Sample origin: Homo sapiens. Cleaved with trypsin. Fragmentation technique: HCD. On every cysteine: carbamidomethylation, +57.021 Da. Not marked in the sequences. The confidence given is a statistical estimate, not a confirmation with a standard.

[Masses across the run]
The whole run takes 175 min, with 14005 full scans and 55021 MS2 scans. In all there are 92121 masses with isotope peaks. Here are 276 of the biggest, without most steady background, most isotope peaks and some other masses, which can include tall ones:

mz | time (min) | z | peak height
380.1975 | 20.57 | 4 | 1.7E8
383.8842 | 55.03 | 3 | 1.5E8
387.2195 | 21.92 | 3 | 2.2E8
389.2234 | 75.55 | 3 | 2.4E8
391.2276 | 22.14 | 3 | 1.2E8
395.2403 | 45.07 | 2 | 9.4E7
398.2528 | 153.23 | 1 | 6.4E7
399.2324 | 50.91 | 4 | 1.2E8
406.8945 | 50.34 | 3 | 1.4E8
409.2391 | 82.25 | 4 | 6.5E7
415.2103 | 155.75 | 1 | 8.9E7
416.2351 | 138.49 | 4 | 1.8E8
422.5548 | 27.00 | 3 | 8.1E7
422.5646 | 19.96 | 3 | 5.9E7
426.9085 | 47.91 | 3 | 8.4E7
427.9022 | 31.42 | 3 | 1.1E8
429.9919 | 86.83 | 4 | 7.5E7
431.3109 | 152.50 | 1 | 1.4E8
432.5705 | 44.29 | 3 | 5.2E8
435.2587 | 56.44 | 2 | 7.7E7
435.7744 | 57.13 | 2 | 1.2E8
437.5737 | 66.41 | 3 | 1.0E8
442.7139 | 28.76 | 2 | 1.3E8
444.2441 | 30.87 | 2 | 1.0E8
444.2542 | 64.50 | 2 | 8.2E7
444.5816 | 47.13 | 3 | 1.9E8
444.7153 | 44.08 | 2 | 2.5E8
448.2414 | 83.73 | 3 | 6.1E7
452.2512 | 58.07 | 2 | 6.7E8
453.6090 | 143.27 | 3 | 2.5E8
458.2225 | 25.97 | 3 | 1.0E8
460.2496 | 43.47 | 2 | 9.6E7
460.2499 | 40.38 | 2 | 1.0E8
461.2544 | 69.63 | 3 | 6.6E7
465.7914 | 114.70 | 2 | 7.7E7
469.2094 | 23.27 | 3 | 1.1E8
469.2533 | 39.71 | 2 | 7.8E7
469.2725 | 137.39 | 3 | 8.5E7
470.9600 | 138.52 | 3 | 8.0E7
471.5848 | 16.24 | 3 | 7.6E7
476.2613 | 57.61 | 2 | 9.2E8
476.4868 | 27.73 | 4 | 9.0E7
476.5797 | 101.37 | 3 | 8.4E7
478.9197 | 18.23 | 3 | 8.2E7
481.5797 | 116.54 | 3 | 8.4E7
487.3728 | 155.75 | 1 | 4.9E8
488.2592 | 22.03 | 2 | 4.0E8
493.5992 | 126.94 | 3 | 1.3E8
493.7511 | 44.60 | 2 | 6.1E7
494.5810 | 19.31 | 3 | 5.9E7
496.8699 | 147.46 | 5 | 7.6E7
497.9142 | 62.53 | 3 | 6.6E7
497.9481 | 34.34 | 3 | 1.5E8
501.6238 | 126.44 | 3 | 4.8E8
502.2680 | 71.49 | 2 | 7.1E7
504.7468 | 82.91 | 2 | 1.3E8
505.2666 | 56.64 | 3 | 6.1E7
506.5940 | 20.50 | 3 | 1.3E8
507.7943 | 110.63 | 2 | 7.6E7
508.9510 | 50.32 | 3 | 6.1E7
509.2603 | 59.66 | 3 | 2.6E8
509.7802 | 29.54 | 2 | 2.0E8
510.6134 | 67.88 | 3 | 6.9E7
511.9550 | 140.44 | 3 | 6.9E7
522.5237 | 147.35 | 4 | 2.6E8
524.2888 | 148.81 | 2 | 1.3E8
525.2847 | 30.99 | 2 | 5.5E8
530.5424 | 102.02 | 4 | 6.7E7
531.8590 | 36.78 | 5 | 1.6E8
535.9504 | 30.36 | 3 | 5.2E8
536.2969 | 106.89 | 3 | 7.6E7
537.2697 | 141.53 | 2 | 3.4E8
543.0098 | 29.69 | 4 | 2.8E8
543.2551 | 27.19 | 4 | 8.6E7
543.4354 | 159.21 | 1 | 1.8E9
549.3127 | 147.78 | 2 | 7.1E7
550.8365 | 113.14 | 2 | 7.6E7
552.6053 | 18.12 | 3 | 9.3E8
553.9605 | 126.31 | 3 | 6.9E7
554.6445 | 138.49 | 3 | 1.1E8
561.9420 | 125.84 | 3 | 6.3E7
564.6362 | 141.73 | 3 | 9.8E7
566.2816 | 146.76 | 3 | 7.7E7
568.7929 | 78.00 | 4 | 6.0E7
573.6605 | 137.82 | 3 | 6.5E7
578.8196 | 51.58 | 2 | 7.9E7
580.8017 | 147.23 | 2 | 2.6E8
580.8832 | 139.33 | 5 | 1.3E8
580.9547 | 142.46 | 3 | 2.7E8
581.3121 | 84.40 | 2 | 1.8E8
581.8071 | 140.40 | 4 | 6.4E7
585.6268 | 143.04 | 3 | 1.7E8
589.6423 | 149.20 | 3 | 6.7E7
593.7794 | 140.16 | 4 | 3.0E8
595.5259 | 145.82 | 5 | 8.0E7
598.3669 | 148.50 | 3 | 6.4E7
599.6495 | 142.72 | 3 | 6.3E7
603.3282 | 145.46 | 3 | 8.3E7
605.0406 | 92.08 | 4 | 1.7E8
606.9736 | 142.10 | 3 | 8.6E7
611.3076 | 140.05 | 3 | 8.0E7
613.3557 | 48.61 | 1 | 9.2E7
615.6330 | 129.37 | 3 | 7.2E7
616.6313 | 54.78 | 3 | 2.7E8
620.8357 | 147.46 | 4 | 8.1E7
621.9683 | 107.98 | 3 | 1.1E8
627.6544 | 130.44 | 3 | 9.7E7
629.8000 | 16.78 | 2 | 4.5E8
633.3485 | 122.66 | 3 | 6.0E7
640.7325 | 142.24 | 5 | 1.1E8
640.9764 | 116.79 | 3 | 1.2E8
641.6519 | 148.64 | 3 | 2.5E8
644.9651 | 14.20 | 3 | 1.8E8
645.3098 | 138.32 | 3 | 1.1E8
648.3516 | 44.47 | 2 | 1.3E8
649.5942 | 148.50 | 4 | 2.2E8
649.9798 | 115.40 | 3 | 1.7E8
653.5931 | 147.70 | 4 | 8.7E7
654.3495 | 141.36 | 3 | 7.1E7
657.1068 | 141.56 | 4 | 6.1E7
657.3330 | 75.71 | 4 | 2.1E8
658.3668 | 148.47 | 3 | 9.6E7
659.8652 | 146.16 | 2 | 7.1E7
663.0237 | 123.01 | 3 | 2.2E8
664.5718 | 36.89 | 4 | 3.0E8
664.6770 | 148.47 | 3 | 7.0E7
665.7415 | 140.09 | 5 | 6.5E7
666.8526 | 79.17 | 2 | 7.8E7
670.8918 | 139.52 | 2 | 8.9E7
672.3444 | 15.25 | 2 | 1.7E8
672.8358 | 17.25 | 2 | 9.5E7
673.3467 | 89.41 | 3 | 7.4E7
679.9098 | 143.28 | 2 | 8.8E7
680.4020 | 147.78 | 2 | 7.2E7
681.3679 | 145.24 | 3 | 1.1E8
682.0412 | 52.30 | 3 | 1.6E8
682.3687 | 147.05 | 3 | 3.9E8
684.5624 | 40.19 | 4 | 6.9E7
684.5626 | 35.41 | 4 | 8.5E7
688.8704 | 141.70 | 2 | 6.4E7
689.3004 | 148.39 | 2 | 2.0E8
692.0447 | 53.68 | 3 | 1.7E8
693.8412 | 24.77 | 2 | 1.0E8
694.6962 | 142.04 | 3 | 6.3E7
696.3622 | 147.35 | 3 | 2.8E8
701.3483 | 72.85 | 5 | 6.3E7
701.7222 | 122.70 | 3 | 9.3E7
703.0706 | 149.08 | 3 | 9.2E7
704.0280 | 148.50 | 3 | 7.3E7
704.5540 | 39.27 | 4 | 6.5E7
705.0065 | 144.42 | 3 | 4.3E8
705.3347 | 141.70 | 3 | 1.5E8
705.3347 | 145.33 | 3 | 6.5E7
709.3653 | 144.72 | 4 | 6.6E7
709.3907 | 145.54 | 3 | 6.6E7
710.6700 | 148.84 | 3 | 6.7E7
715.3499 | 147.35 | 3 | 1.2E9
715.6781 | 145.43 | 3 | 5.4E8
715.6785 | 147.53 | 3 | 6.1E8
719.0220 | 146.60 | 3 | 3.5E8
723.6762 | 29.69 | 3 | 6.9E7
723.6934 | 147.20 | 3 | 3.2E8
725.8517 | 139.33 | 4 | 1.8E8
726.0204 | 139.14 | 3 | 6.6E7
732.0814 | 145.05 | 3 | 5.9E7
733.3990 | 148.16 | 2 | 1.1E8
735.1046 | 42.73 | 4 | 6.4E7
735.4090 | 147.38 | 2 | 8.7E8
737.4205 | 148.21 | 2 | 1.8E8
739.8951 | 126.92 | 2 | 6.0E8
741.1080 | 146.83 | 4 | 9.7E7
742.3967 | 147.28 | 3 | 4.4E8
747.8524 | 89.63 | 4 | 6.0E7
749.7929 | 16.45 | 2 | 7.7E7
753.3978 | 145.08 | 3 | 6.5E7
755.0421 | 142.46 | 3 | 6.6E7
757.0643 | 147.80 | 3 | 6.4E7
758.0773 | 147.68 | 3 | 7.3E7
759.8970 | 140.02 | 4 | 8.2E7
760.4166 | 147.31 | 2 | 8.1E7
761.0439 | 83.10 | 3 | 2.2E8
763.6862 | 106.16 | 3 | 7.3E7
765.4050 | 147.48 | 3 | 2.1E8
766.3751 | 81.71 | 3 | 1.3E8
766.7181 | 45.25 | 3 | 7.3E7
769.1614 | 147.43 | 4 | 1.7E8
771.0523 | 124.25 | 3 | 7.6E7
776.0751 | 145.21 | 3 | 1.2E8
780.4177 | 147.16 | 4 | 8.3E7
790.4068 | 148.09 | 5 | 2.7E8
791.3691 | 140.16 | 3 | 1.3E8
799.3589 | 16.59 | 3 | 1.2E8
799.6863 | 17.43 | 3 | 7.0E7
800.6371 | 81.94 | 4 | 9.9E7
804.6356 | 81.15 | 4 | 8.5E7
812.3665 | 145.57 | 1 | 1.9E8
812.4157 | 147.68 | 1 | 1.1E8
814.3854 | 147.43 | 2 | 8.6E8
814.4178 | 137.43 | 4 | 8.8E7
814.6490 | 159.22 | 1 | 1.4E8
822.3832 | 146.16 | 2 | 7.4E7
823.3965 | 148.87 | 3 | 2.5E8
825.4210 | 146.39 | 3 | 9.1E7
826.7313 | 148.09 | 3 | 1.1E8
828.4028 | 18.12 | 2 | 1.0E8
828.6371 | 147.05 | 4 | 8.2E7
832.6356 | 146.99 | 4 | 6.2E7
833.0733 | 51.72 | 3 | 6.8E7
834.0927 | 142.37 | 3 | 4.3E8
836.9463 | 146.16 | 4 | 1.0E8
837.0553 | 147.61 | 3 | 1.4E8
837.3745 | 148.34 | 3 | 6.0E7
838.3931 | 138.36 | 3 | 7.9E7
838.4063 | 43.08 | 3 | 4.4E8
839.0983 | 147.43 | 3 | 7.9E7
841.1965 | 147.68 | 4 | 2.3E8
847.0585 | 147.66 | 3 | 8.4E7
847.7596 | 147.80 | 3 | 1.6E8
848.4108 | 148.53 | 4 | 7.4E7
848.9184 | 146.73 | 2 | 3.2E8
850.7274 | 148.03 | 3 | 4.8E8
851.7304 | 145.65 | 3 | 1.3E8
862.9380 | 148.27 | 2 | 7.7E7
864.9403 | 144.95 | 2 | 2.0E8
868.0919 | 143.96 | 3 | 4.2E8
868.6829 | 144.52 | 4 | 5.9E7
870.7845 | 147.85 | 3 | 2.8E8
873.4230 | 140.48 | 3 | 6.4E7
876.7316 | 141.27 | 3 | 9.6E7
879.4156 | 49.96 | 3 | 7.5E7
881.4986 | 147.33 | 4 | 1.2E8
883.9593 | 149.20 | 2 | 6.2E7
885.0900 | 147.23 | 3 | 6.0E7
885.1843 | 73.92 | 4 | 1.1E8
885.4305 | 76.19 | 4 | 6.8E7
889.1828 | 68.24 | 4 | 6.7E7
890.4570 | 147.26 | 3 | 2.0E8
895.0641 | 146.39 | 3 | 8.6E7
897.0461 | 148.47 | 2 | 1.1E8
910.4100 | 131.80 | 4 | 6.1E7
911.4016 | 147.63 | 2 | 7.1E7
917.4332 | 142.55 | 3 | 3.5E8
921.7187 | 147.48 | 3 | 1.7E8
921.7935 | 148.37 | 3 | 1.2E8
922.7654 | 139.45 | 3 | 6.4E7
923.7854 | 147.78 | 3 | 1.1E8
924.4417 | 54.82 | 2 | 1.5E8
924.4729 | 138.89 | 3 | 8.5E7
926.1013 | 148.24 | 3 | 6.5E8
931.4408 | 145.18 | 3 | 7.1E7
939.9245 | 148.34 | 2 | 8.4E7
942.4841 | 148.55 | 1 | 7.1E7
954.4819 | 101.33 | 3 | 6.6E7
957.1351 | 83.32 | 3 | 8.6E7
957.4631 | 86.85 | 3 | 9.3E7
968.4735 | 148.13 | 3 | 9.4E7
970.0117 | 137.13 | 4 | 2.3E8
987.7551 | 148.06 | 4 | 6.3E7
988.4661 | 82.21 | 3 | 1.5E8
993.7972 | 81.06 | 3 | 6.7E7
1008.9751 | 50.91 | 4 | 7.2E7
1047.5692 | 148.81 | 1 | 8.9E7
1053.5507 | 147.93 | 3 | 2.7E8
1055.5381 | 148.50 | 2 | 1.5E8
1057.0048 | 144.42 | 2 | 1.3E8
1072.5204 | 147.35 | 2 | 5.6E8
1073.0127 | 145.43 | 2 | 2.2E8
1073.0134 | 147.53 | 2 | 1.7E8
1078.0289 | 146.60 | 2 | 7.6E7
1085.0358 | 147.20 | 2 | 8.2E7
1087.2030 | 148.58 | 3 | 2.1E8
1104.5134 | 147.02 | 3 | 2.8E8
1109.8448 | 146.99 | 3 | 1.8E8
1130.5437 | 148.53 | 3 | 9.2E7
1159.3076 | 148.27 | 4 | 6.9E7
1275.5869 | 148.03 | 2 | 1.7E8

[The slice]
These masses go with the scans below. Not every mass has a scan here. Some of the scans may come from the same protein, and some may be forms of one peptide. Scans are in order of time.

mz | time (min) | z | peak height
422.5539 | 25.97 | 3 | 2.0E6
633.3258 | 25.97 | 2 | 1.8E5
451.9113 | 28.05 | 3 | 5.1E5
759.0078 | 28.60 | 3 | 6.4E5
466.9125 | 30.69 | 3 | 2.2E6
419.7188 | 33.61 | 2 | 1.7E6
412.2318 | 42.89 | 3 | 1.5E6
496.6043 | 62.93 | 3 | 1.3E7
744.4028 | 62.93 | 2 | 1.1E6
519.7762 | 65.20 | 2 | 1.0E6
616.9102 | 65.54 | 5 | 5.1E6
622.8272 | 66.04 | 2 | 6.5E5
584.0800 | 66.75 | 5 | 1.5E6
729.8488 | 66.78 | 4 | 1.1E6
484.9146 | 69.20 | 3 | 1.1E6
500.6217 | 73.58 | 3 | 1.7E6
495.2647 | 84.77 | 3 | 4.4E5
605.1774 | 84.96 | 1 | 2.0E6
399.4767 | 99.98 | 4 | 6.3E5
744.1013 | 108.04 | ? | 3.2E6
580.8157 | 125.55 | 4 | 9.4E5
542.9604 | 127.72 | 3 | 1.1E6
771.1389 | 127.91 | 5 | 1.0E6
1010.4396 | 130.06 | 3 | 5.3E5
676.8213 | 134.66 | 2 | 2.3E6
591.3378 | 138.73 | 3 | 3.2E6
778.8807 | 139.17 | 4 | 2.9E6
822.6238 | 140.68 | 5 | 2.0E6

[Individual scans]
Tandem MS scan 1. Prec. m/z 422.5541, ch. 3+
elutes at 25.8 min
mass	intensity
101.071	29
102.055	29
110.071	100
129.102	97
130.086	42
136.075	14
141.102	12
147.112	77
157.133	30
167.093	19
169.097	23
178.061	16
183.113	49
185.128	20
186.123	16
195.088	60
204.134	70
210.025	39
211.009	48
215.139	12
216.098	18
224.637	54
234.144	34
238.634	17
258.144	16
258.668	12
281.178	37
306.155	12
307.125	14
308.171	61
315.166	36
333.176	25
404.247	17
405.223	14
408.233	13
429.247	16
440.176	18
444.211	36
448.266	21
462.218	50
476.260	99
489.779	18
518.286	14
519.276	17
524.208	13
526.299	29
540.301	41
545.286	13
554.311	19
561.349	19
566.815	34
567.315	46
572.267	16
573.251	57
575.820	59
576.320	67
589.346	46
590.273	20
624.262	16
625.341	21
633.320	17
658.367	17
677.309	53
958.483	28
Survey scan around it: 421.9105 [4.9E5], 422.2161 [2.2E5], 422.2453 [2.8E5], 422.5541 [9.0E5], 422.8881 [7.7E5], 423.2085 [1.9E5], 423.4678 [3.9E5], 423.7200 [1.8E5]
Peak assignments: 110.071 (immonium H), 476.260 (b5), 129.102 (y1-18), 147.112 (y1), 204.134 (y2), 308.171 (b3), 195.088 (int(GH)), 573.251 (y5-17), 677.309 (y6), 462.218 (y4), 589.346 (b6), 130.086 (y1-17), 315.166 (y3-18), 444.211 (y4-18), 157.133 (int(AL-28)), 102.055 (immonium E), 101.071 (immonium Q), 958.483 (y9), 333.176 (y3), 169.097 (int(PA)), 448.266 (a5), 590.273 (y5), 185.128 (int(AL)), 561.349 (a6), 167.093 (y3(2+)), 216.098 (int(SQ)), 238.634 (b5(2+)), 658.367 (b7-18), 572.267 (y5-18), 186.123 (y2-18), 405.223 (b4), 306.155 (int(HPA)), 141.102 (int(PA-28))
Top candidate: LGHPALSQEEGK
Match confidence: 0.99

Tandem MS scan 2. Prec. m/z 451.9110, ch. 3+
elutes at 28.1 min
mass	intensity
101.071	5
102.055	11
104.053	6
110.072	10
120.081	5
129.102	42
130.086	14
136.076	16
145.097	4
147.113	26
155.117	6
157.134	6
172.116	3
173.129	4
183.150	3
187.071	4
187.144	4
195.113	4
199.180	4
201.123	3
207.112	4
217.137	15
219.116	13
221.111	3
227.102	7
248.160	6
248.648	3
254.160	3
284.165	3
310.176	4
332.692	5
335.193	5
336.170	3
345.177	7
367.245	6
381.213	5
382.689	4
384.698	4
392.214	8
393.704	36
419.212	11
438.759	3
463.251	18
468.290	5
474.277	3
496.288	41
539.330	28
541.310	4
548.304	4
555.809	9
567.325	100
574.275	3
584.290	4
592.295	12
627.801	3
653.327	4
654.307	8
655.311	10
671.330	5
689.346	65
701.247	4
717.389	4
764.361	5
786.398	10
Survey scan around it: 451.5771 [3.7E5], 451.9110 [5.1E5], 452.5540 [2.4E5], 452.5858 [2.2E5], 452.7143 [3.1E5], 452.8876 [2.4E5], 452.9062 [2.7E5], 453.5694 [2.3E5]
Peak assignments: 567.325 (b5), 689.346 (y7), 129.102 (y1-18), 496.288 (b4), 393.704 (y8(2+)), 539.330 (a5), 147.113 (y1), 463.251 (y5), 130.086 (y1-17), 592.295 (y6), 102.055 (immonium E), 786.398 (y8), 392.214 (y4), 227.102 (int(PE)), 345.177 (y7(2+)), 248.160 (y2), 367.245 (b3), 332.692 (b6(2+)), 335.193 (y3), 671.330 (y7-18), 468.290 (a4), 384.698 (y8-18(2+)), 195.113 (int(PP)), 284.165 (b5(2+)), 254.160 (b2), 248.648 (b4(2+)), 336.170 (y7-18(2+))
Top candidate: RPLEAPPEAGSTK isolated at M+1
Match confidence: 0.99

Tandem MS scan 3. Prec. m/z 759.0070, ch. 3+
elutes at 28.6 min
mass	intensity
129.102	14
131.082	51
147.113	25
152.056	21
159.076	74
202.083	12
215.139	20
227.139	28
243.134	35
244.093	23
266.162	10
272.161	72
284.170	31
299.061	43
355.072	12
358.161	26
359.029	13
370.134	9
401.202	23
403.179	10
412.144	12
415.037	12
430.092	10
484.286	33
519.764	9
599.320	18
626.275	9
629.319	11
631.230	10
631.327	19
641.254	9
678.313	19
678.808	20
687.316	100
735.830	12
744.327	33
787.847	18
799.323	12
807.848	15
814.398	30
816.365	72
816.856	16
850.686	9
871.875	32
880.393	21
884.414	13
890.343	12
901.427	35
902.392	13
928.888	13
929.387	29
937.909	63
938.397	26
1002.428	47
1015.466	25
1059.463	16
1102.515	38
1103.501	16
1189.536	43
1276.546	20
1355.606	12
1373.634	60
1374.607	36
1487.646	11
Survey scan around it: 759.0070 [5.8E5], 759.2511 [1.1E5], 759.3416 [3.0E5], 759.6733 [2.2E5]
Peak assignments: 687.316 (y13(2+)), 159.076 (b2), 816.365 (y16(2+)), 272.161 (b3), 937.909 (y18(2+)), 1373.634 (y13), 131.082 (a2), 1002.428 (y19(2+)), 1189.536 (y11), 1102.515 (y10), 243.134 (int(LE)), 901.427 (y8), 484.286 (y4), 744.327 (y14(2+)), 871.875 (y17-17(2+)), 284.170 (y2), 814.398 (y7), 929.387 (y18-17(2+)), 358.161 (int(LED)), 1015.466 (y9), 147.113 (y1), 401.202 (b4), 244.093 (int(DQ)), 880.393 (y17(2+)), 215.139 (int(LE-28)), 678.808 (y13-17(2+)), 678.313 (y13-18(2+)), 599.320 (y5), 787.847 (y15(2+)), 807.848 (y16-17(2+)), 129.102 (y1-18), 928.888 (y18-18(2+)), 902.392 (b9), 884.414 (y8-17), 735.830 (y14-17(2+)), 1355.606 (y13-18), 202.083 (int(SN)), 1487.646 (y14), 266.162 (y2-18), 626.275 (b6-18)
Top candidate: SALEDQGSNPSSSNSSQDSLHK
Match confidence: 0.99

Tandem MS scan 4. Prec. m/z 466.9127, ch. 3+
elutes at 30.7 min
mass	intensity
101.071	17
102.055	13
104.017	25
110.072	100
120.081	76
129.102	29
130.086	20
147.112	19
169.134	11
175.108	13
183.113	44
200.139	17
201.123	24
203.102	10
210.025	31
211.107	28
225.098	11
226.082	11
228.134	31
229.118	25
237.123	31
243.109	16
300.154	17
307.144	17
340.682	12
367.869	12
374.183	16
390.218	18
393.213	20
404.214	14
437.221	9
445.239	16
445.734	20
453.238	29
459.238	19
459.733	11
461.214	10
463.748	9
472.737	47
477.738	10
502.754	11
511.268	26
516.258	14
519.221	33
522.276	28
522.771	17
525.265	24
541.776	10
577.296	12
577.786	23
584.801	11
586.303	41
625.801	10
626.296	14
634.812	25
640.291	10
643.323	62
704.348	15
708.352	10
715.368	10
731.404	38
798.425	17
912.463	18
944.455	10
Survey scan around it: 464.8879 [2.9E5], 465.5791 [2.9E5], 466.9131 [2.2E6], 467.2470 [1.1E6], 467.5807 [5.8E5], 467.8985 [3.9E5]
Peak assignments: 110.072 (immonium H), 120.081 (immonium F), 643.323 (y11(2+)), 472.737 (y8(2+)), 586.303 (y10(2+)), 228.134 (b2), 237.123 (y2), 522.276 (y9(2+)), 211.107 (b2-17), 634.812 (y11-17(2+)), 577.786 (y10-17(2+)), 200.139 (a2), 101.071 (immonium Q), 243.109 (int(NQ)), 374.183 (y3), 577.296 (y10-18(2+)), 225.098 (int(SH)), 461.214 (y4), 437.221 (y7(2+))
Top candidate: LNQVARQQSHFA
Match confidence: 0.99

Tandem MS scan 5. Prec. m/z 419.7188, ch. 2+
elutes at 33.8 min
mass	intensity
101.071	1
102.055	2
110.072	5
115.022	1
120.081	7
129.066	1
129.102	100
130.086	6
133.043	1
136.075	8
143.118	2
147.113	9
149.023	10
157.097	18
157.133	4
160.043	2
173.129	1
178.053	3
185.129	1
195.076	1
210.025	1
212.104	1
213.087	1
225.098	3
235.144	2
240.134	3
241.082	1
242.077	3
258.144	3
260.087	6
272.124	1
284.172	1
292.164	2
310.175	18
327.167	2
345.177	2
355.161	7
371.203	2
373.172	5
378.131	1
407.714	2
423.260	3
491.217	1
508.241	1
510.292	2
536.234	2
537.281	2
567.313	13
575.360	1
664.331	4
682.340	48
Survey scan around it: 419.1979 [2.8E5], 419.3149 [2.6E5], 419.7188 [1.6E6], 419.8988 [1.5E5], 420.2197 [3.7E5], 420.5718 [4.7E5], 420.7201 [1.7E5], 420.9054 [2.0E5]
Peak assignments: 129.102 (a2), 682.340 (y6), 157.097 (b2), 310.175 (y2), 567.313 (y5), 147.113 (y1), 136.075 (immonium Y), 260.087 (int(DGS)), 130.086 (y1-17), 373.172 (int(DGSL)), 664.331 (y6-18), 240.134 (int(GSL-18)), 242.077 (int(DGS-18)), 423.260 (y3), 258.144 (int(GSL)), 510.292 (y4), 292.164 (y2-18), 272.124 (b3)
Top candidate: GVDGSLYK
Match confidence: 0.99

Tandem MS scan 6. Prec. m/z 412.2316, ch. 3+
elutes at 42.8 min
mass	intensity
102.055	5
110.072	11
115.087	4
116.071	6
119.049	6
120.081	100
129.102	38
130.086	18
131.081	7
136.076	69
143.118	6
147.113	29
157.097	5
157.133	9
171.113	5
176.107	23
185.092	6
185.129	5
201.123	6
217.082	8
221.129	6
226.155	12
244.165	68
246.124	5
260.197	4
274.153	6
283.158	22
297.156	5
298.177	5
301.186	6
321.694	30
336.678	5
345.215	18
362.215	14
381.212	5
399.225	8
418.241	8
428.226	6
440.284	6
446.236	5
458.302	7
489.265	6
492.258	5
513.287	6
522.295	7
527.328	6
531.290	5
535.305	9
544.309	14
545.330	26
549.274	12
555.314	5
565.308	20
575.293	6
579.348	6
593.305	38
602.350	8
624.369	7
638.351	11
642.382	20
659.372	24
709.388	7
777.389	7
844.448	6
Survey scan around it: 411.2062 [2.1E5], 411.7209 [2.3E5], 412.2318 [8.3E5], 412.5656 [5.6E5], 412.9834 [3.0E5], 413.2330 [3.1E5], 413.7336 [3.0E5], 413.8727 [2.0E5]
Peak assignments: 120.081 (immonium F), 244.165 (y2), 129.102 (y1-18), 593.305 (b5), 321.694 (y6(2+)), 147.113 (y1), 545.330 (y5), 642.382 (y6), 565.308 (a5), 130.086 (y1-17), 345.215 (y3), 544.309 (y10(2+)), 226.155 (y2-18), 535.305 (y10-18(2+)), 399.225 (int(TPSL)), 777.389 (b7), 624.369 (y6-18), 458.302 (y4), 575.293 (b5-18), 185.092 (int(PS)), 221.129 (a2), 201.123 (int(SL)), 440.284 (y4-18), 492.258 (b4), 446.236 (int(TRST)), 298.177 (int(PSL)), 297.156 (b5(2+)), 336.678 (b6-18(2+)), 157.097 (int(PS-28))
Top candidate: FTRSTPSLTPK
Match confidence: 0.99

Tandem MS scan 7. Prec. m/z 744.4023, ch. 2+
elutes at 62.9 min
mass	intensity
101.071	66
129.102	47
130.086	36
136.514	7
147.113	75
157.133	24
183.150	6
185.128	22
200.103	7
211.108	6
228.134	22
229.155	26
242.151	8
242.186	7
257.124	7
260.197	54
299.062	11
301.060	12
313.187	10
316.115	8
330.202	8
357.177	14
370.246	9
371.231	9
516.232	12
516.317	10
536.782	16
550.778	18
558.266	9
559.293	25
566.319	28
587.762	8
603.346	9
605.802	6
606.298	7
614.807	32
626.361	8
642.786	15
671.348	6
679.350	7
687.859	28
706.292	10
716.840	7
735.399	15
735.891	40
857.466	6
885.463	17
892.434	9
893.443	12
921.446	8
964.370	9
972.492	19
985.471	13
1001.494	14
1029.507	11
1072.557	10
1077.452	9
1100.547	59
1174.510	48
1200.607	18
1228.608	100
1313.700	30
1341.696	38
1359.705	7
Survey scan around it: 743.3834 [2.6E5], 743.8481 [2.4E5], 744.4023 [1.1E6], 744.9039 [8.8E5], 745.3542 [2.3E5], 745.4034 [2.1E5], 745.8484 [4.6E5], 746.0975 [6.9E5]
Peak assignments: 1228.608 (b11), 147.113 (y1), 101.071 (immonium Q), 1100.547 (b10), 260.197 (y2), 129.102 (y1-18), 735.891 (precursor-17(2+)), 1341.696 (b12), 130.086 (y1-17), 614.807 (b11(2+)), 1313.700 (a12), 687.859 (y12(2+)), 566.319 (y10(2+)), 228.134 (b2), 972.492 (b8), 550.778 (b10(2+)), 1200.607 (a11), 885.463 (b7), 735.399 (precursor-18(2+)), 357.177 (b3), 1029.507 (b9), 516.317 (y5), 1072.557 (a10), 313.187 (int(AQI)), 370.246 (y3-18), 603.346 (y6), 371.231 (y3-17), 242.151 (int(QI)), 626.361 (b5), 257.124 (int(GAQ)), 679.350 (y12-17(2+)), 242.186 (y2-18), 200.103 (int(AQ)), 606.298 (b11-17(2+)), 211.108 (b2-17), 857.466 (a7), 671.348 (b12(2+)), 605.802 (b11-18(2+))
Top candidate: INEIRQMSGAQIK
Match confidence: 0.99

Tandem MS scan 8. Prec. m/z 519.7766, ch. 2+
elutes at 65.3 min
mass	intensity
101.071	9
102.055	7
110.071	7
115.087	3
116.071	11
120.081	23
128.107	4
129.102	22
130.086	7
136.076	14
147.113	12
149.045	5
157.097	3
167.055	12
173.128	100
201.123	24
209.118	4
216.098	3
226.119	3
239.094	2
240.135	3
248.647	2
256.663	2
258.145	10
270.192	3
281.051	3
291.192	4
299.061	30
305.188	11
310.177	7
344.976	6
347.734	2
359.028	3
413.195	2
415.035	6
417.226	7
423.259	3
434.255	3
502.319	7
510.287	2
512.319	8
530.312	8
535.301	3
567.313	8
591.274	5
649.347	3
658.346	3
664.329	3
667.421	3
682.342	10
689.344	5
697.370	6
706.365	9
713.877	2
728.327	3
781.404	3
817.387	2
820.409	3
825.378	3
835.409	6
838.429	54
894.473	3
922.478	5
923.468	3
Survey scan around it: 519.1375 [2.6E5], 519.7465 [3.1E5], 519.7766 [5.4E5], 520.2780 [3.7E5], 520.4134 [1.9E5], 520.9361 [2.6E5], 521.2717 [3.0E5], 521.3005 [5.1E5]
Against scan 5, the neutral mass is about 200.12 Da heavier. The peaks in common include scan 5's y1, y2, y3, y4, y5 and y6.
Peak assignments: 173.128 (a2), 838.429 (y8), 201.123 (b2), 129.102 (y1-18), 136.076 (immonium Y), 147.113 (y1), 682.342 (y6), 258.145 (b3), 567.313 (y5), 310.177 (y2), 130.086 (y1-17), 423.259 (y3), 781.404 (y7), 664.329 (y6-18), 240.135 (b3-18), 157.097 (int(VG)), 510.287 (y4)
Top candidate: TVGVDGSLYK
Match confidence: 0.99

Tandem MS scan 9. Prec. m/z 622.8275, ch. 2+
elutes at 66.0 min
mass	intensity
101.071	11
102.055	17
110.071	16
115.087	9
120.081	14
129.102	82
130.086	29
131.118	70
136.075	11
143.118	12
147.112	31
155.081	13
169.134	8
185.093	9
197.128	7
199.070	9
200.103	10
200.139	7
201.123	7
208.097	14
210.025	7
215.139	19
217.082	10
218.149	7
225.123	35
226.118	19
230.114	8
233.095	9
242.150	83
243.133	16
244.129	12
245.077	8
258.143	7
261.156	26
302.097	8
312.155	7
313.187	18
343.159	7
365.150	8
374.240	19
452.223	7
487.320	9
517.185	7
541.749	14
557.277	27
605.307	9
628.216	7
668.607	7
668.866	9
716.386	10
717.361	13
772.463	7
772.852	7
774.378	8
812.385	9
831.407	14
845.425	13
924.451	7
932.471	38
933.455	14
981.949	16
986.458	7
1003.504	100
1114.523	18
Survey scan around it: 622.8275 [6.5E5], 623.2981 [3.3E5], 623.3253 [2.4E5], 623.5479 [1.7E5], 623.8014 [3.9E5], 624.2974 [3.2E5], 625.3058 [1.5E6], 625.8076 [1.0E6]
Peak assignments: 1003.504 (y9), 242.150 (b2), 129.102 (y1-18), 932.471 (y8), 225.123 (b2-17), 147.112 (y1), 130.086 (y1-17), 557.277 (y10-18(2+)), 261.156 (y2), 374.240 (y3), 1114.523 (y10-17), 313.187 (b3), 102.055 (immonium E), 845.425 (y7), 244.129 (y2-17), 101.071 (immonium Q), 200.103 (int(QA)), 716.386 (y6), 217.082 (int(SE)), 487.320 (y4), 199.070 (int(SE-18)), 343.159 (int(NDL))
Top candidate: LQASENDLLNK
Match confidence: 0.99

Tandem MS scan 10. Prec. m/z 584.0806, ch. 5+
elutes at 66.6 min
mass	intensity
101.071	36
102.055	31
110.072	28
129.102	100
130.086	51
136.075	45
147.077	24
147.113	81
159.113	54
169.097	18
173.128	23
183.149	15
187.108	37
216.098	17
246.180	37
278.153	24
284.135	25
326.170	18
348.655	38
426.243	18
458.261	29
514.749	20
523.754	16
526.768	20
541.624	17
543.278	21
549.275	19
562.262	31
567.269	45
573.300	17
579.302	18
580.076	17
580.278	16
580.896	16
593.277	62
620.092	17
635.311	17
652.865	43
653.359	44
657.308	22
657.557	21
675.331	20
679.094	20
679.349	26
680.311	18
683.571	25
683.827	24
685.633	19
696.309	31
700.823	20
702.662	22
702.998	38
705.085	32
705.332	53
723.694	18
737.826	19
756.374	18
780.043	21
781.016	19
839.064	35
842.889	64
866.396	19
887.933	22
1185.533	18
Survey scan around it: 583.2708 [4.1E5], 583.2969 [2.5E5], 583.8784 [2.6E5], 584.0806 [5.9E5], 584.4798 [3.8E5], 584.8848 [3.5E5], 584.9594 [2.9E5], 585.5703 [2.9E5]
Peak assignments: 129.102 (y1-18), 147.113 (y1), 842.889 (y15(2+)), 593.277 (y10(2+)), 159.113 (a2), 130.086 (y1-17), 567.269 (b10(2+)), 187.108 (b2), 101.071 (immonium Q), 839.064 (y22(3+)), 562.262 (y15(3+)), 110.072 (immonium H), 278.153 (y2), 737.826 (y13(2+)), 723.694 (y19(3+)), 169.097 (b2-18), 680.311 (y12(2+)), 756.374 (y6), 1185.533 (y10), 326.170 (int(PLD))
Top candidate: VSSQCADTRKVPLDSSPATCHNNIMK
Match confidence: 0.90

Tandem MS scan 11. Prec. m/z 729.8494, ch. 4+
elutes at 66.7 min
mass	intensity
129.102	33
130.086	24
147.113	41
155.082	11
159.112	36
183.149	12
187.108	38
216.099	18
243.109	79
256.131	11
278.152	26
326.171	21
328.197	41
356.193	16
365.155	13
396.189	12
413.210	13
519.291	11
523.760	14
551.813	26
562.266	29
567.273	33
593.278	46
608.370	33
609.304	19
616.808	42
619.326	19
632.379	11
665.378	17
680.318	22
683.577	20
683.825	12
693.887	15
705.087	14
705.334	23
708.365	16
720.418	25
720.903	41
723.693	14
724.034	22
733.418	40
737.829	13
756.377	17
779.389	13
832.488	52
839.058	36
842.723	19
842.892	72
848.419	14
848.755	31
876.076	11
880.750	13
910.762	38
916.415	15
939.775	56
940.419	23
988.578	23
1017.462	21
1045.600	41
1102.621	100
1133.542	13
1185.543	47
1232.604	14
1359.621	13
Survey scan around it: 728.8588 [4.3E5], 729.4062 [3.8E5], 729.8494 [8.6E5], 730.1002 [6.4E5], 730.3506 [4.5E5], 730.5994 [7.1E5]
Same neutral mass as scan 10, at another charge and at about the same time. The peaks in common include that scan's y10, y10(2+), y12(2+), y13(2+), y15(2+), y15(3+), y19(3+) and y22(3+).
Peak assignments: 842.892 (y15(2+)), 939.775 (y25(3+)), 1185.543 (y10), 593.278 (y10(2+)), 616.808 (b11(2+)), 147.113 (y1), 187.108 (b2), 910.762 (y24(3+)), 159.112 (a2), 839.058 (y22(3+)), 567.273 (b10(2+)), 129.102 (y1-18), 562.266 (y15(3+)), 278.152 (y2), 130.086 (y1-17), 705.334 (y25(4+) 13C), 724.034 (y19(3+) 13C), 680.318 (y12(2+)), 1017.462 (y8), 326.171 (int(PLD)), 842.723 (b23(3+)), 619.326 (y5), 216.099 (int(SQ)), 756.377 (y6), 916.415 (y7), 723.693 (y19(3+)), 1232.604 (b11), 705.087 (y25(4+)), 1133.542 (b10), 737.829 (y13(2+)), 1359.621 (y12), 779.389 (b14(2+)), 256.131 (b3-18)
Top candidate: VSSQCADTRKVPLDSSPATCHNNIMK
Match confidence: 0.99

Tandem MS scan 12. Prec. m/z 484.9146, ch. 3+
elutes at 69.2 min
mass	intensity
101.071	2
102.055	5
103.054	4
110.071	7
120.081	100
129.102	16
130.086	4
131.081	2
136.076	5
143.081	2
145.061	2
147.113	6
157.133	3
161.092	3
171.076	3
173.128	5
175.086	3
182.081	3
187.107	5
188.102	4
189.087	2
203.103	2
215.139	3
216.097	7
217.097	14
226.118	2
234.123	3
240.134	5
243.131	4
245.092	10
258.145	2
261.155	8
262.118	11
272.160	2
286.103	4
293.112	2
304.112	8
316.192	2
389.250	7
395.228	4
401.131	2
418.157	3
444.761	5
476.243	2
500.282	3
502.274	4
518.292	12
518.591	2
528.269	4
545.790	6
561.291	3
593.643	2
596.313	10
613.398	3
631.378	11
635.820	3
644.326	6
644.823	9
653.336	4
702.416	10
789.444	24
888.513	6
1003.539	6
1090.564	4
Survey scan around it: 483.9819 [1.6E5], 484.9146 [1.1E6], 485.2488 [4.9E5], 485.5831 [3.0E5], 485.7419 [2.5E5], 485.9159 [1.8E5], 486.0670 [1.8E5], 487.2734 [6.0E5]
Peak assignments: 120.081 (immonium F), 789.444 (y7), 129.102 (y1-18), 518.292 (y4), 262.118 (b2), 631.378 (y5), 596.313 (y11(2+)), 702.416 (y6), 245.092 (b2-17), 261.155 (y2), 304.112 (int(TSD)), 389.250 (y3), 216.097 (int(NT)), 1003.539 (y9), 545.790 (y10(2+)), 644.326 (y12-18(2+)), 888.513 (y8), 147.113 (y1), 444.761 (y8(2+)), 102.055 (immonium E), 240.134 (int(EK-18)), 187.107 (int(VS)), 286.103 (int(TSD-18)), 395.228 (y7(2+)), 1090.564 (y10), 130.086 (y1-17), 188.102 (int(NT-28)), 653.336 (y12(2+)), 502.274 (y9(2+)), 500.282 (y4-18), 161.092 (int(TS-28)), 171.076 (int(TS-18)), 234.123 (a2), 418.157 (int(NTSD)), 272.160 (int(SAI)), 189.087 (int(TS)), 258.145 (int(EK)), 316.192 (y5(2+)), 131.081 (y2(2+))
Top candidate: FNTSDVSAIEKNK
Match confidence: 0.99

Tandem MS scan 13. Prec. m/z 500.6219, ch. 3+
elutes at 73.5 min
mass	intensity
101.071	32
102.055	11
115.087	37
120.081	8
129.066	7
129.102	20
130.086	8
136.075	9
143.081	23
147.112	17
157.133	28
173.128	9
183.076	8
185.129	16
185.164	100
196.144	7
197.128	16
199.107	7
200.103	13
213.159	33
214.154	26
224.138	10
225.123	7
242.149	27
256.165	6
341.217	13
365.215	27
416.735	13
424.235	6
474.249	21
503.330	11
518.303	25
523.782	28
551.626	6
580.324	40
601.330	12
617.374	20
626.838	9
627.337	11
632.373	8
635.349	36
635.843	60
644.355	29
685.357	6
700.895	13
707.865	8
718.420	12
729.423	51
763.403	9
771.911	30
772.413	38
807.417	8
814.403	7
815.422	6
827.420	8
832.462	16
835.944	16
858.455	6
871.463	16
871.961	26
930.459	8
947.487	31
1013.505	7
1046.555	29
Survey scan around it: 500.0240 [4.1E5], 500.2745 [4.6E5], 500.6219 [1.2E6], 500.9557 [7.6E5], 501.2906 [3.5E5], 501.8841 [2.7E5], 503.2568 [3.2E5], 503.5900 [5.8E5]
Peak assignments: 185.164 (a2), 635.843 (y11-17(2+)), 580.324 (y10(2+)), 635.349 (y11-18(2+)), 213.159 (b2), 101.071 (immonium Q), 947.487 (y8), 644.355 (y11(2+)), 1046.555 (y9), 523.782 (y9(2+)), 242.149 (int(LQ)), 214.154 (int(LQ-28)), 518.303 (y4), 474.249 (y8(2+)), 129.102 (y1-18), 617.374 (y5), 147.112 (y1), 832.462 (y7), 700.895 (y12(2+)), 341.217 (b3), 416.735 (y7(2+)), 718.420 (y6), 130.086 (y1-17), 930.459 (y8-17)
Top candidate: VLQIVDNTVSRQK
Match confidence: 0.99

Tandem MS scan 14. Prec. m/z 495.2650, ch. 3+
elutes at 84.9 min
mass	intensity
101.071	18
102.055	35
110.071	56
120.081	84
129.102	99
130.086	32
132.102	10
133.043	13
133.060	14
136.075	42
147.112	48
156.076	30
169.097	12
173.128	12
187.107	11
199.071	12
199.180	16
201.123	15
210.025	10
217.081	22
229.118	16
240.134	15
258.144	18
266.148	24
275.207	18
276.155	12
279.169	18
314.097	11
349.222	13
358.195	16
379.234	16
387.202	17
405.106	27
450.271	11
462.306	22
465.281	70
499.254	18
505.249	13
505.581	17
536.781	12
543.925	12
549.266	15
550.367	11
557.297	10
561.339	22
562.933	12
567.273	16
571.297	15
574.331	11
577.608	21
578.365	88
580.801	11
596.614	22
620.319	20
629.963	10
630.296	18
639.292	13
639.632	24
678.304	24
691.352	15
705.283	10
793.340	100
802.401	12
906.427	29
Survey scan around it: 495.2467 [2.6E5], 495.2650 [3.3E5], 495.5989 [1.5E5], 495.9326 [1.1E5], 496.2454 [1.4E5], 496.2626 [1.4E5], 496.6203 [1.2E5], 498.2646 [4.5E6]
Peak assignments: 793.340 (y6), 129.102 (y1-18), 578.365 (b6), 465.281 (b5), 147.112 (y1), 102.055 (immonium E), 130.086 (y1-17), 906.427 (y7), 405.106 (int(DEC)), 678.304 (y5), 266.148 (int(APP)), 561.339 (b6-17), 258.144 (y2-18), 379.234 (int(PPAL)), 549.266 (y4), 133.043 (immonium C(cam)), 276.155 (y2), 550.367 (a6)
Top candidate: KAPPALIDECIEK
Match confidence: 0.99

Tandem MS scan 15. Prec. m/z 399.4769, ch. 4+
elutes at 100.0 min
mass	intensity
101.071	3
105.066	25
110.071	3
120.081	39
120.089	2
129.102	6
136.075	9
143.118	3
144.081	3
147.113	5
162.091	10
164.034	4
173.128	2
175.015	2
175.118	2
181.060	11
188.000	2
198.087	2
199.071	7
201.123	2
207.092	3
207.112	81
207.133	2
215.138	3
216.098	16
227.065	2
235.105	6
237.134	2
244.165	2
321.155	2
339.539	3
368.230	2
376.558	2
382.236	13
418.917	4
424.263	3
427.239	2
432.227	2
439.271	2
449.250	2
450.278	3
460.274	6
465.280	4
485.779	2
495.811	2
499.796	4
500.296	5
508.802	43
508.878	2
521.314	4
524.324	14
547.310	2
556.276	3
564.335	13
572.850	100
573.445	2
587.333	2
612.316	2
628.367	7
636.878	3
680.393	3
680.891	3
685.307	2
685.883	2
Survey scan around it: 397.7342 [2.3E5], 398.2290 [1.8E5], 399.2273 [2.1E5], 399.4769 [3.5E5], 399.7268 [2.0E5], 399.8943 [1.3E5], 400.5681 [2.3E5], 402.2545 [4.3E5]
Peak assignments: 572.850 (y10(2+)), 207.112 (a2), 120.081 (immonium F), 216.098 (int(SQ)), 524.324 (y9(2+)), 382.236 (y10(3+)), 564.335 (y10-17(2+)), 628.367 (y11-17(2+)), 129.102 (y1-18), 235.105 (b2), 147.113 (y1), 521.314 (y4), 680.891 (y12(2+) 13C), 680.393 (y12(2+)), 450.278 (y3), 101.071 (immonium Q), 424.263 (int(PGLR)), 636.878 (y11(2+)), 439.271 (y7(2+)), 173.128 (int(SL-28)), 198.087 (int(SQ-18)), 495.811 (y8(2+)), 201.123 (int(SL))
Top candidate: SFSQPGLRSLAFRK isolated at M+1
Match confidence: 0.99

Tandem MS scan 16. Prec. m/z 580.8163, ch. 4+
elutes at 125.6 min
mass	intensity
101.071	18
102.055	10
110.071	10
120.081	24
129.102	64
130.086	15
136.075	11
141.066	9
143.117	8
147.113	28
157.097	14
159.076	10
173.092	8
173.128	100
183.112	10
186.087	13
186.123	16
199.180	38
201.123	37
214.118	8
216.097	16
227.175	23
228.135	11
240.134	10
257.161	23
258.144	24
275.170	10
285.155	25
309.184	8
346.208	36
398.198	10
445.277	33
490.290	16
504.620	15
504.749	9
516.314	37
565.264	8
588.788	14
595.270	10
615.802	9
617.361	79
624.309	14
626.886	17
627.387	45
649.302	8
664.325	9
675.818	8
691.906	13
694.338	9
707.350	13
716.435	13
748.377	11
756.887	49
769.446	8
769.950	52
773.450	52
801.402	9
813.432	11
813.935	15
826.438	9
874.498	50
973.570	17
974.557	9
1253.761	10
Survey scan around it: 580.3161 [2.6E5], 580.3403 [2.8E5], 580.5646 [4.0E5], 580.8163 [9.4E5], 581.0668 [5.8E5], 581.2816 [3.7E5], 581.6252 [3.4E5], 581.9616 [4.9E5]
Peak assignments: no assignments
Top candidate: unassigned

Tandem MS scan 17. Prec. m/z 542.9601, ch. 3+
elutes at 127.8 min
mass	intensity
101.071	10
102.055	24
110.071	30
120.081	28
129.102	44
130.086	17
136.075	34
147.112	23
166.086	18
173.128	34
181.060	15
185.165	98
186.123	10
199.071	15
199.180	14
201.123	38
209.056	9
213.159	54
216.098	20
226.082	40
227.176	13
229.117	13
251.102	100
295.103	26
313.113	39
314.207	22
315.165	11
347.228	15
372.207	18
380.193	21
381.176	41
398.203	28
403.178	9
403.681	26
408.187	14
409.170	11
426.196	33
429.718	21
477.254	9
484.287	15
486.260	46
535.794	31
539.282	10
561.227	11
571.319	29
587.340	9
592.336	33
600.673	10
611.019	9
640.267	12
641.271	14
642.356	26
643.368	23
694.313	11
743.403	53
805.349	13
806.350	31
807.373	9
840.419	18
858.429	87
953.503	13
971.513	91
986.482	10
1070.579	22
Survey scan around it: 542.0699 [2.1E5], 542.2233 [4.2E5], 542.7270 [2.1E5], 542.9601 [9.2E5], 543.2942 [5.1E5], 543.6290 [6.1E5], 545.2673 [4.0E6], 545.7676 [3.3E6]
Peak assignments: 185.165 (int(LV-28)), 971.513 (y9), 858.429 (y8), 213.159 (int(LV)), 743.403 (y7), 486.260 (y9(2+)), 129.102 (y1-18), 226.082 (b2-18), 313.113 (b3-18), 201.123 (int(SL)), 173.128 (int(SL-28)), 592.336 (y11(2+)), 426.196 (b4-18), 535.794 (y10(2+)), 110.071 (immonium H), 571.319 (y5), 642.356 (y6), 102.055 (a1), 147.112 (y1), 314.207 (int(SLL)), 1070.579 (y10), 429.718 (y8(2+)), 216.098 (a2), 840.419 (y8-18), 372.207 (y7(2+)), 130.086 (y1-17), 484.287 (y4), 347.228 (y3), 199.180 (int(LL-28)), 953.503 (y9-18), 227.176 (int(LL)), 229.117 (int(LD)), 315.165 (int(NSL)), 539.282 (b5-18), 477.254 (y9-18(2+))
Top candidate: ENSLLVLDTASHSIK
Match confidence: 0.99

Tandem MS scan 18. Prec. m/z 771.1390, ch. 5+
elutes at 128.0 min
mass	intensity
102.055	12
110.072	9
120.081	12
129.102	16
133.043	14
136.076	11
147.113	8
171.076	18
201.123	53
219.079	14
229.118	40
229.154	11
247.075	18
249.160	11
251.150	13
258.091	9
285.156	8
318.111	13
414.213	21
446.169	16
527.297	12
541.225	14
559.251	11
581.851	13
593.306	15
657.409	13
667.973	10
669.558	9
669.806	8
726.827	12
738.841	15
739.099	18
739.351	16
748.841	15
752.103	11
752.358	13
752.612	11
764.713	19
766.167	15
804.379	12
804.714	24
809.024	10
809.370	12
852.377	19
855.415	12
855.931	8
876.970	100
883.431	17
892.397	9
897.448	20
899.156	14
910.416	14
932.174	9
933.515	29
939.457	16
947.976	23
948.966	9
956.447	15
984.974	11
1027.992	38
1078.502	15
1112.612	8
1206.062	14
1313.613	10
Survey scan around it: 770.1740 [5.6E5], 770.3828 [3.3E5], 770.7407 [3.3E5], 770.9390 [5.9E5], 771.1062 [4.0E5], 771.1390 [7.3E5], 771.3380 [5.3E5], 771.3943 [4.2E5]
Peak assignments: 201.123 (a2), 229.118 (b2), 1027.992 (y18(2+)), 804.714 (y21(3+) 13C), 947.976 (y17(2+)), 897.448 (y16(2+)), 129.102 (y1-18), 939.457 (y17-17(2+)), 593.306 (y5), 956.447 (y8), 133.043 (immonium C(cam)), 1206.062 (y21(2+)), 804.379 (y21(3+)), 120.081 (immonium F), 102.055 (immonium E), 110.072 (immonium H), 147.113 (y1)
Top candidate: VEETCGCRWTCPCVCTGSSTRHIVTFDGQNFK isolated at M+2
Match confidence: 0.90

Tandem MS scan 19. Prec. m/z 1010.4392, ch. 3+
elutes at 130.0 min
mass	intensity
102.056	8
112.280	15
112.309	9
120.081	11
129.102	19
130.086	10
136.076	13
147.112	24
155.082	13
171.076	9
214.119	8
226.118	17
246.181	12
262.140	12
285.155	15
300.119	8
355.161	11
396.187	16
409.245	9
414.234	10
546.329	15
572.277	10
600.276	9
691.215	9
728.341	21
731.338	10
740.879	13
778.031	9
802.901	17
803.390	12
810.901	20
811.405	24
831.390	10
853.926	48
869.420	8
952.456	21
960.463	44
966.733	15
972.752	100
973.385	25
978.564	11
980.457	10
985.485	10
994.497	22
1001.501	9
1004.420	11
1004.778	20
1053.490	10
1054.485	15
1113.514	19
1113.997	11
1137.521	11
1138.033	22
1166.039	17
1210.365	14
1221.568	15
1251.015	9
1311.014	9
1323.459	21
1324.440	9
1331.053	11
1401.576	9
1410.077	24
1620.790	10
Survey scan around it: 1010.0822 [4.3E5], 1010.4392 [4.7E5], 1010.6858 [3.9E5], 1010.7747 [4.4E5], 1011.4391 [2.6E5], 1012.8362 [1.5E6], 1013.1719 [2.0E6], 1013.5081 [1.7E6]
Peak assignments: 853.926 (y14(2+)), 1410.077 (y23(2+)), 147.112 (y1), 1323.459 (b11), 1004.778 (precursor-17(3+)), 1113.514 (y18(2+)), 129.102 (y1-18), 546.329 (y9(2+)), 1054.485 (y17-17(2+)), 740.879 (y12(2+)), 136.076 (immonium Y), 246.181 (y2), 978.564 (y8), 1004.420 (precursor-18(3+)), 1331.053 (y21(2+)), 130.086 (y1-17), 1401.576 (y23-17(2+)), 409.245 (y3), 1311.014 (b22(2+)), 691.215 (int(PGTCCD)), 102.056 (immonium E)
Top candidate: IPGTCCDTCEEPECNDITARLQYVK
Match confidence: 0.90

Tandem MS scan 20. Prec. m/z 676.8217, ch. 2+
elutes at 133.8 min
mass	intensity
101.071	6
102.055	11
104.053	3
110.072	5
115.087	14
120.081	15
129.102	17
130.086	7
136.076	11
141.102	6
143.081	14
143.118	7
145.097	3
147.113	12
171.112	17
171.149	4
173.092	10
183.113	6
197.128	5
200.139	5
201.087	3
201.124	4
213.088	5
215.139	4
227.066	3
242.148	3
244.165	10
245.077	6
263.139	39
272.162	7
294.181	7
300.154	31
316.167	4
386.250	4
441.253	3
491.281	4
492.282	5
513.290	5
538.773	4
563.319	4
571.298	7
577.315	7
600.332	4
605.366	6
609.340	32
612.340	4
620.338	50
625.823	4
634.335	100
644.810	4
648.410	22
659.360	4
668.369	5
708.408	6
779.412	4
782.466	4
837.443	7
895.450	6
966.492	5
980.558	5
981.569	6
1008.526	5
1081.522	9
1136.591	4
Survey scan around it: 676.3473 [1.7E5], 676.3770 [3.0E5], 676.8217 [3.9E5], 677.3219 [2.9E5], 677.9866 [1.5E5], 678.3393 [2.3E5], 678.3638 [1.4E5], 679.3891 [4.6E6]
Peak assignments: no assignments
Top candidate: no reliable match

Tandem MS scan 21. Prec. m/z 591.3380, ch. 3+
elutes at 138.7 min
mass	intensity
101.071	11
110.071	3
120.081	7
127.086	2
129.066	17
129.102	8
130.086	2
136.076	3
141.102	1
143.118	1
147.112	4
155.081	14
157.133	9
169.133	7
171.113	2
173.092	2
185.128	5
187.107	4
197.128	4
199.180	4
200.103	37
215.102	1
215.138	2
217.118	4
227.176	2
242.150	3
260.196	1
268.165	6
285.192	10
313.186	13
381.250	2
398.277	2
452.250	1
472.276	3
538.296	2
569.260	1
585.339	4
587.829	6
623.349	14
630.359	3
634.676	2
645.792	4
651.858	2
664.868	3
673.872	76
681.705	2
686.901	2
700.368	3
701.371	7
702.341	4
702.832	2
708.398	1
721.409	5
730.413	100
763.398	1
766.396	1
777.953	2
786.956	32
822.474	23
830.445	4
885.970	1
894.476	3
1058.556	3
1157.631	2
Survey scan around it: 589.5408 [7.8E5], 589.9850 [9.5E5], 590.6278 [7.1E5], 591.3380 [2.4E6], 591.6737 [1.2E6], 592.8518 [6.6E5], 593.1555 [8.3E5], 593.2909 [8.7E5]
Peak assignments: 730.413 (y14(2+)), 673.872 (y13(2+)), 200.103 (b3), 786.956 (y15(2+)), 822.474 (y16(2+)), 129.066 (b2), 155.081 (int(TA-18)), 623.349 (y12(2+)), 313.186 (b4), 101.071 (a2), 285.192 (a4), 157.133 (int(AL-28)), 587.829 (y11(2+)), 185.128 (int(AL)), 721.409 (y14-18(2+)), 199.180 (int(LI-28)), 585.339 (precursor-18(3+)), 197.128 (int(IT-18)), 664.868 (y13-18(2+)), 1058.556 (y10-17), 227.176 (int(LI)), 538.296 (y10(2+)), 173.092 (int(TA)), 215.138 (int(IT)), 1157.631 (y11-17), 777.953 (y15-18(2+)), 171.113 (int(AV)), 143.118 (int(AV-28)), 763.398 (y7)
Top candidate: GAALITAVGVRLRTEASS
Match confidence: 0.90

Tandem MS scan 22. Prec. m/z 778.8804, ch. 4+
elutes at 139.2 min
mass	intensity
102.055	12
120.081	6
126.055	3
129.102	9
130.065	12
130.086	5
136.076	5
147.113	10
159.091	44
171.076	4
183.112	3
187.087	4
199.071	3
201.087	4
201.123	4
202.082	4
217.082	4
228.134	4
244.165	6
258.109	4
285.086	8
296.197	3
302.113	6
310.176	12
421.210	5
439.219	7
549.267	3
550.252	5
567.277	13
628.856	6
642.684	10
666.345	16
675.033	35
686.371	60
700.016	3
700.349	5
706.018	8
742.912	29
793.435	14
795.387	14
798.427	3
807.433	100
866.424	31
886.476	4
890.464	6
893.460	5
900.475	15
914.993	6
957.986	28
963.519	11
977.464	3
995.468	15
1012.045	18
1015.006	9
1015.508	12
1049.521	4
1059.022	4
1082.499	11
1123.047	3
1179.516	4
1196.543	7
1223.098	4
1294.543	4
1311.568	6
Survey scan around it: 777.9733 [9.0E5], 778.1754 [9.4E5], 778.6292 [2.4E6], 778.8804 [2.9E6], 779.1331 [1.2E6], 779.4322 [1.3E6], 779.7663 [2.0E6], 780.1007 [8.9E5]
Peak assignments: 807.433 (b15(2+)), 686.371 (b13(2+)), 159.091 (immonium W), 866.424 (y7), 742.912 (b14(2+)), 957.986 (b17(2+)), 666.345 (y5), 995.468 (y8), 900.475 (b16(2+)), 795.387 (y6), 567.277 (y4), 102.055 (immonium E), 310.176 (y2), 1015.508 (b18(2+) 13C), 1082.499 (y9), 147.113 (y1), 129.102 (y1-18), 1015.006 (b18(2+)), 706.018 (b19(3+)), 439.219 (y3), 1196.543 (y10), 1311.568 (y11), 302.113 (int(WD)), 628.856 (b12(2+)), 550.252 (y4-17), 421.210 (y3-18), 136.076 (immonium Y), 130.086 (y1-17), 217.082 (int(SE)), 1294.543 (y11-17), 1179.516 (y10-17), 202.082 (int(NS)), 258.109 (int(QE)), 201.087 (int(EA)), 228.134 (b2), 1049.521 (b19-18(2+)), 201.123 (int(SL)), 1123.047 (b20(2+)), 549.267 (y4-18), 183.112 (int(SL-18)), 199.071 (int(SE-18)), 798.427 (b15-18(2+)), 977.464 (y8-18)
Top candidate: NLRVGSRTATSLDLEWDNSEAEVQEYK isolated at M+2
Match confidence: 0.99

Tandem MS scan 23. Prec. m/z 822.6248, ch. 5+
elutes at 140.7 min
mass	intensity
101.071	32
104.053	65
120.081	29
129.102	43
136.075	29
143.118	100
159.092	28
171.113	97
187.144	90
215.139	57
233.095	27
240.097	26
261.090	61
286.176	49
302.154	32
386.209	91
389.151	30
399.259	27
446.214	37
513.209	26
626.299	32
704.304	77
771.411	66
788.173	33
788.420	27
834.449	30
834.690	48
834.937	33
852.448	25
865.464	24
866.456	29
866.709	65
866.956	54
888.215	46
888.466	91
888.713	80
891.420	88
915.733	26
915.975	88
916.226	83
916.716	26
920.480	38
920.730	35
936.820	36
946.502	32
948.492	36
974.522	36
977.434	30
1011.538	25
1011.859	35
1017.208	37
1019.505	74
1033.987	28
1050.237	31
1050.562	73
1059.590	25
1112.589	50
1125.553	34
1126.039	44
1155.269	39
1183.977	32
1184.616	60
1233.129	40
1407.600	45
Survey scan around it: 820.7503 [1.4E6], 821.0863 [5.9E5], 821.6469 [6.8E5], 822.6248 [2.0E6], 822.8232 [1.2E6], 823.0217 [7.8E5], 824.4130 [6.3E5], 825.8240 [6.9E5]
Peak assignments: 143.118 (a2), 171.113 (b2), 386.209 (y6(2+)), 771.411 (y6), 104.053 (immonium M), 1184.616 (y21(2+)), 129.102 (y1-18), 1017.208 (y27(3+)), 974.522 (y26(3+)), 936.820 (y25(3+)), 302.154 (b3), 101.071 (immonium Q), 1050.237 (y28(3+)), 389.151 (int(MEQ)), 159.092 (immonium W), 399.259 (int(VVTV))
Top candidate: AVMEQSGAWVQLSQKPDGINLQERVVTVSGEPEQNRK isolated at M+1
Match confidence: 0.85

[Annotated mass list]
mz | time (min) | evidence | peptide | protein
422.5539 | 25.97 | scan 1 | LGHPALSQEEGK | PPFIA4
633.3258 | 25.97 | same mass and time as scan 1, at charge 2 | LGHPALSQEEGK | PPFIA4
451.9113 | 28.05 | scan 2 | RPLEAPPEAGSTK isolated at M+1 | NOVA1
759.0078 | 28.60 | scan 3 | SALEDQGSNPSSSNSSQDSLHK | PPFIA4
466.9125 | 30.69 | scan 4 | LNQVARQQSHFA | PCBP1
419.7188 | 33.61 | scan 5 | GVDGSLYK | HK1
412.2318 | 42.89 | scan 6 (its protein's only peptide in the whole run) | FTRSTPSLTPK | CPEB2 (rests on one peptide)
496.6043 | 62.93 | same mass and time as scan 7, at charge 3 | INEIRQMSGAQIK | PCBP1 (or a close relative)
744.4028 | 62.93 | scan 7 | INEIRQMSGAQIK | PCBP1 (or a close relative)
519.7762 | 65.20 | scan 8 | TVGVDGSLYK | HK1
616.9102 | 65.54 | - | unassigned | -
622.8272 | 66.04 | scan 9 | LQASENDLLNK | TBC1D1
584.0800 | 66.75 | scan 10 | VSSQCADTRKVPLDSSPATCHNNIMK | VWF
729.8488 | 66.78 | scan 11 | VSSQCADTRKVPLDSSPATCHNNIMK | VWF
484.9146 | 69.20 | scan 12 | FNTSDVSAIEKNK | HK1
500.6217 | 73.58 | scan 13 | VLQIVDNTVSRQK | ZEB2
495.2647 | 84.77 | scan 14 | KAPPALIDECIEK | TBC1D1
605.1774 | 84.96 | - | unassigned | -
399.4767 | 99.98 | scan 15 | SFSQPGLRSLAFRK isolated at M+1 | TBC1D1
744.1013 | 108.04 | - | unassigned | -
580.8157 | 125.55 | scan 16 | unassigned | -
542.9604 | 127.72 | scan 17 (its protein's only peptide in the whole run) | ENSLLVLDTASHSIK | NHLRC1 (rests on one peptide)
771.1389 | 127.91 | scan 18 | VEETCGCRWTCPCVCTGSSTRHIVTFDGQNFK isolated at M+2 | VWF
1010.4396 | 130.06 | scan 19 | IPGTCCDTCEEPECNDITARLQYVK | VWF
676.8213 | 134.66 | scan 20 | unassigned | -
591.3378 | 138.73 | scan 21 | GAALITAVGVRLRTEASS | HK1
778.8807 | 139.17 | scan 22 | NLRVGSRTATSLDLEWDNSEAEVQEYK isolated at M+2 | TNR
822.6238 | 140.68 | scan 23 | AVMEQSGAWVQLSQKPDGINLQERVVTVSGEPEQNRK isolated at M+1 | NOVA1

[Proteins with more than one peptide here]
- Scans 1 and 3: 2 peptides of Liprin-alpha-4 (PPFIA4, O75335). These scans cover residues 713-746 of its 1185 residues.
- Scans 2 and 23: 2 peptides of RNA-binding protein Nova-1 (NOVA1, P51513). These scans cover residues 28-40 and 196-232 of its 507 residues.
- Scans 4 and 7: 2 peptides of Poly(rC)-binding protein 1 (PCBP1, Q15365). These scans cover residues 238-249 and 302-314 of its 356 residues. 1 of the peptides could also come from a close relative.
- Scans 5, 8, 12 and 21: 4 peptides of Hexokinase-1 (HK1, P19367). These scans cover residues 334-346, 409-418 and 900-917 of its 917 residues.
- Scans 9, 14 and 15: 3 peptides of TBC1 domain family member 1 (TBC1D1, Q86TI0). These scans cover residues 187-199, 235-248 and 744-754 of its 1168 residues.
- Scans 10, 11, 18 and 19: 3 peptides of von Willebrand factor (VWF, P04275). These scans cover residues 1027-1052, 1936-1967 and 2711-2735 of its 2813 residues.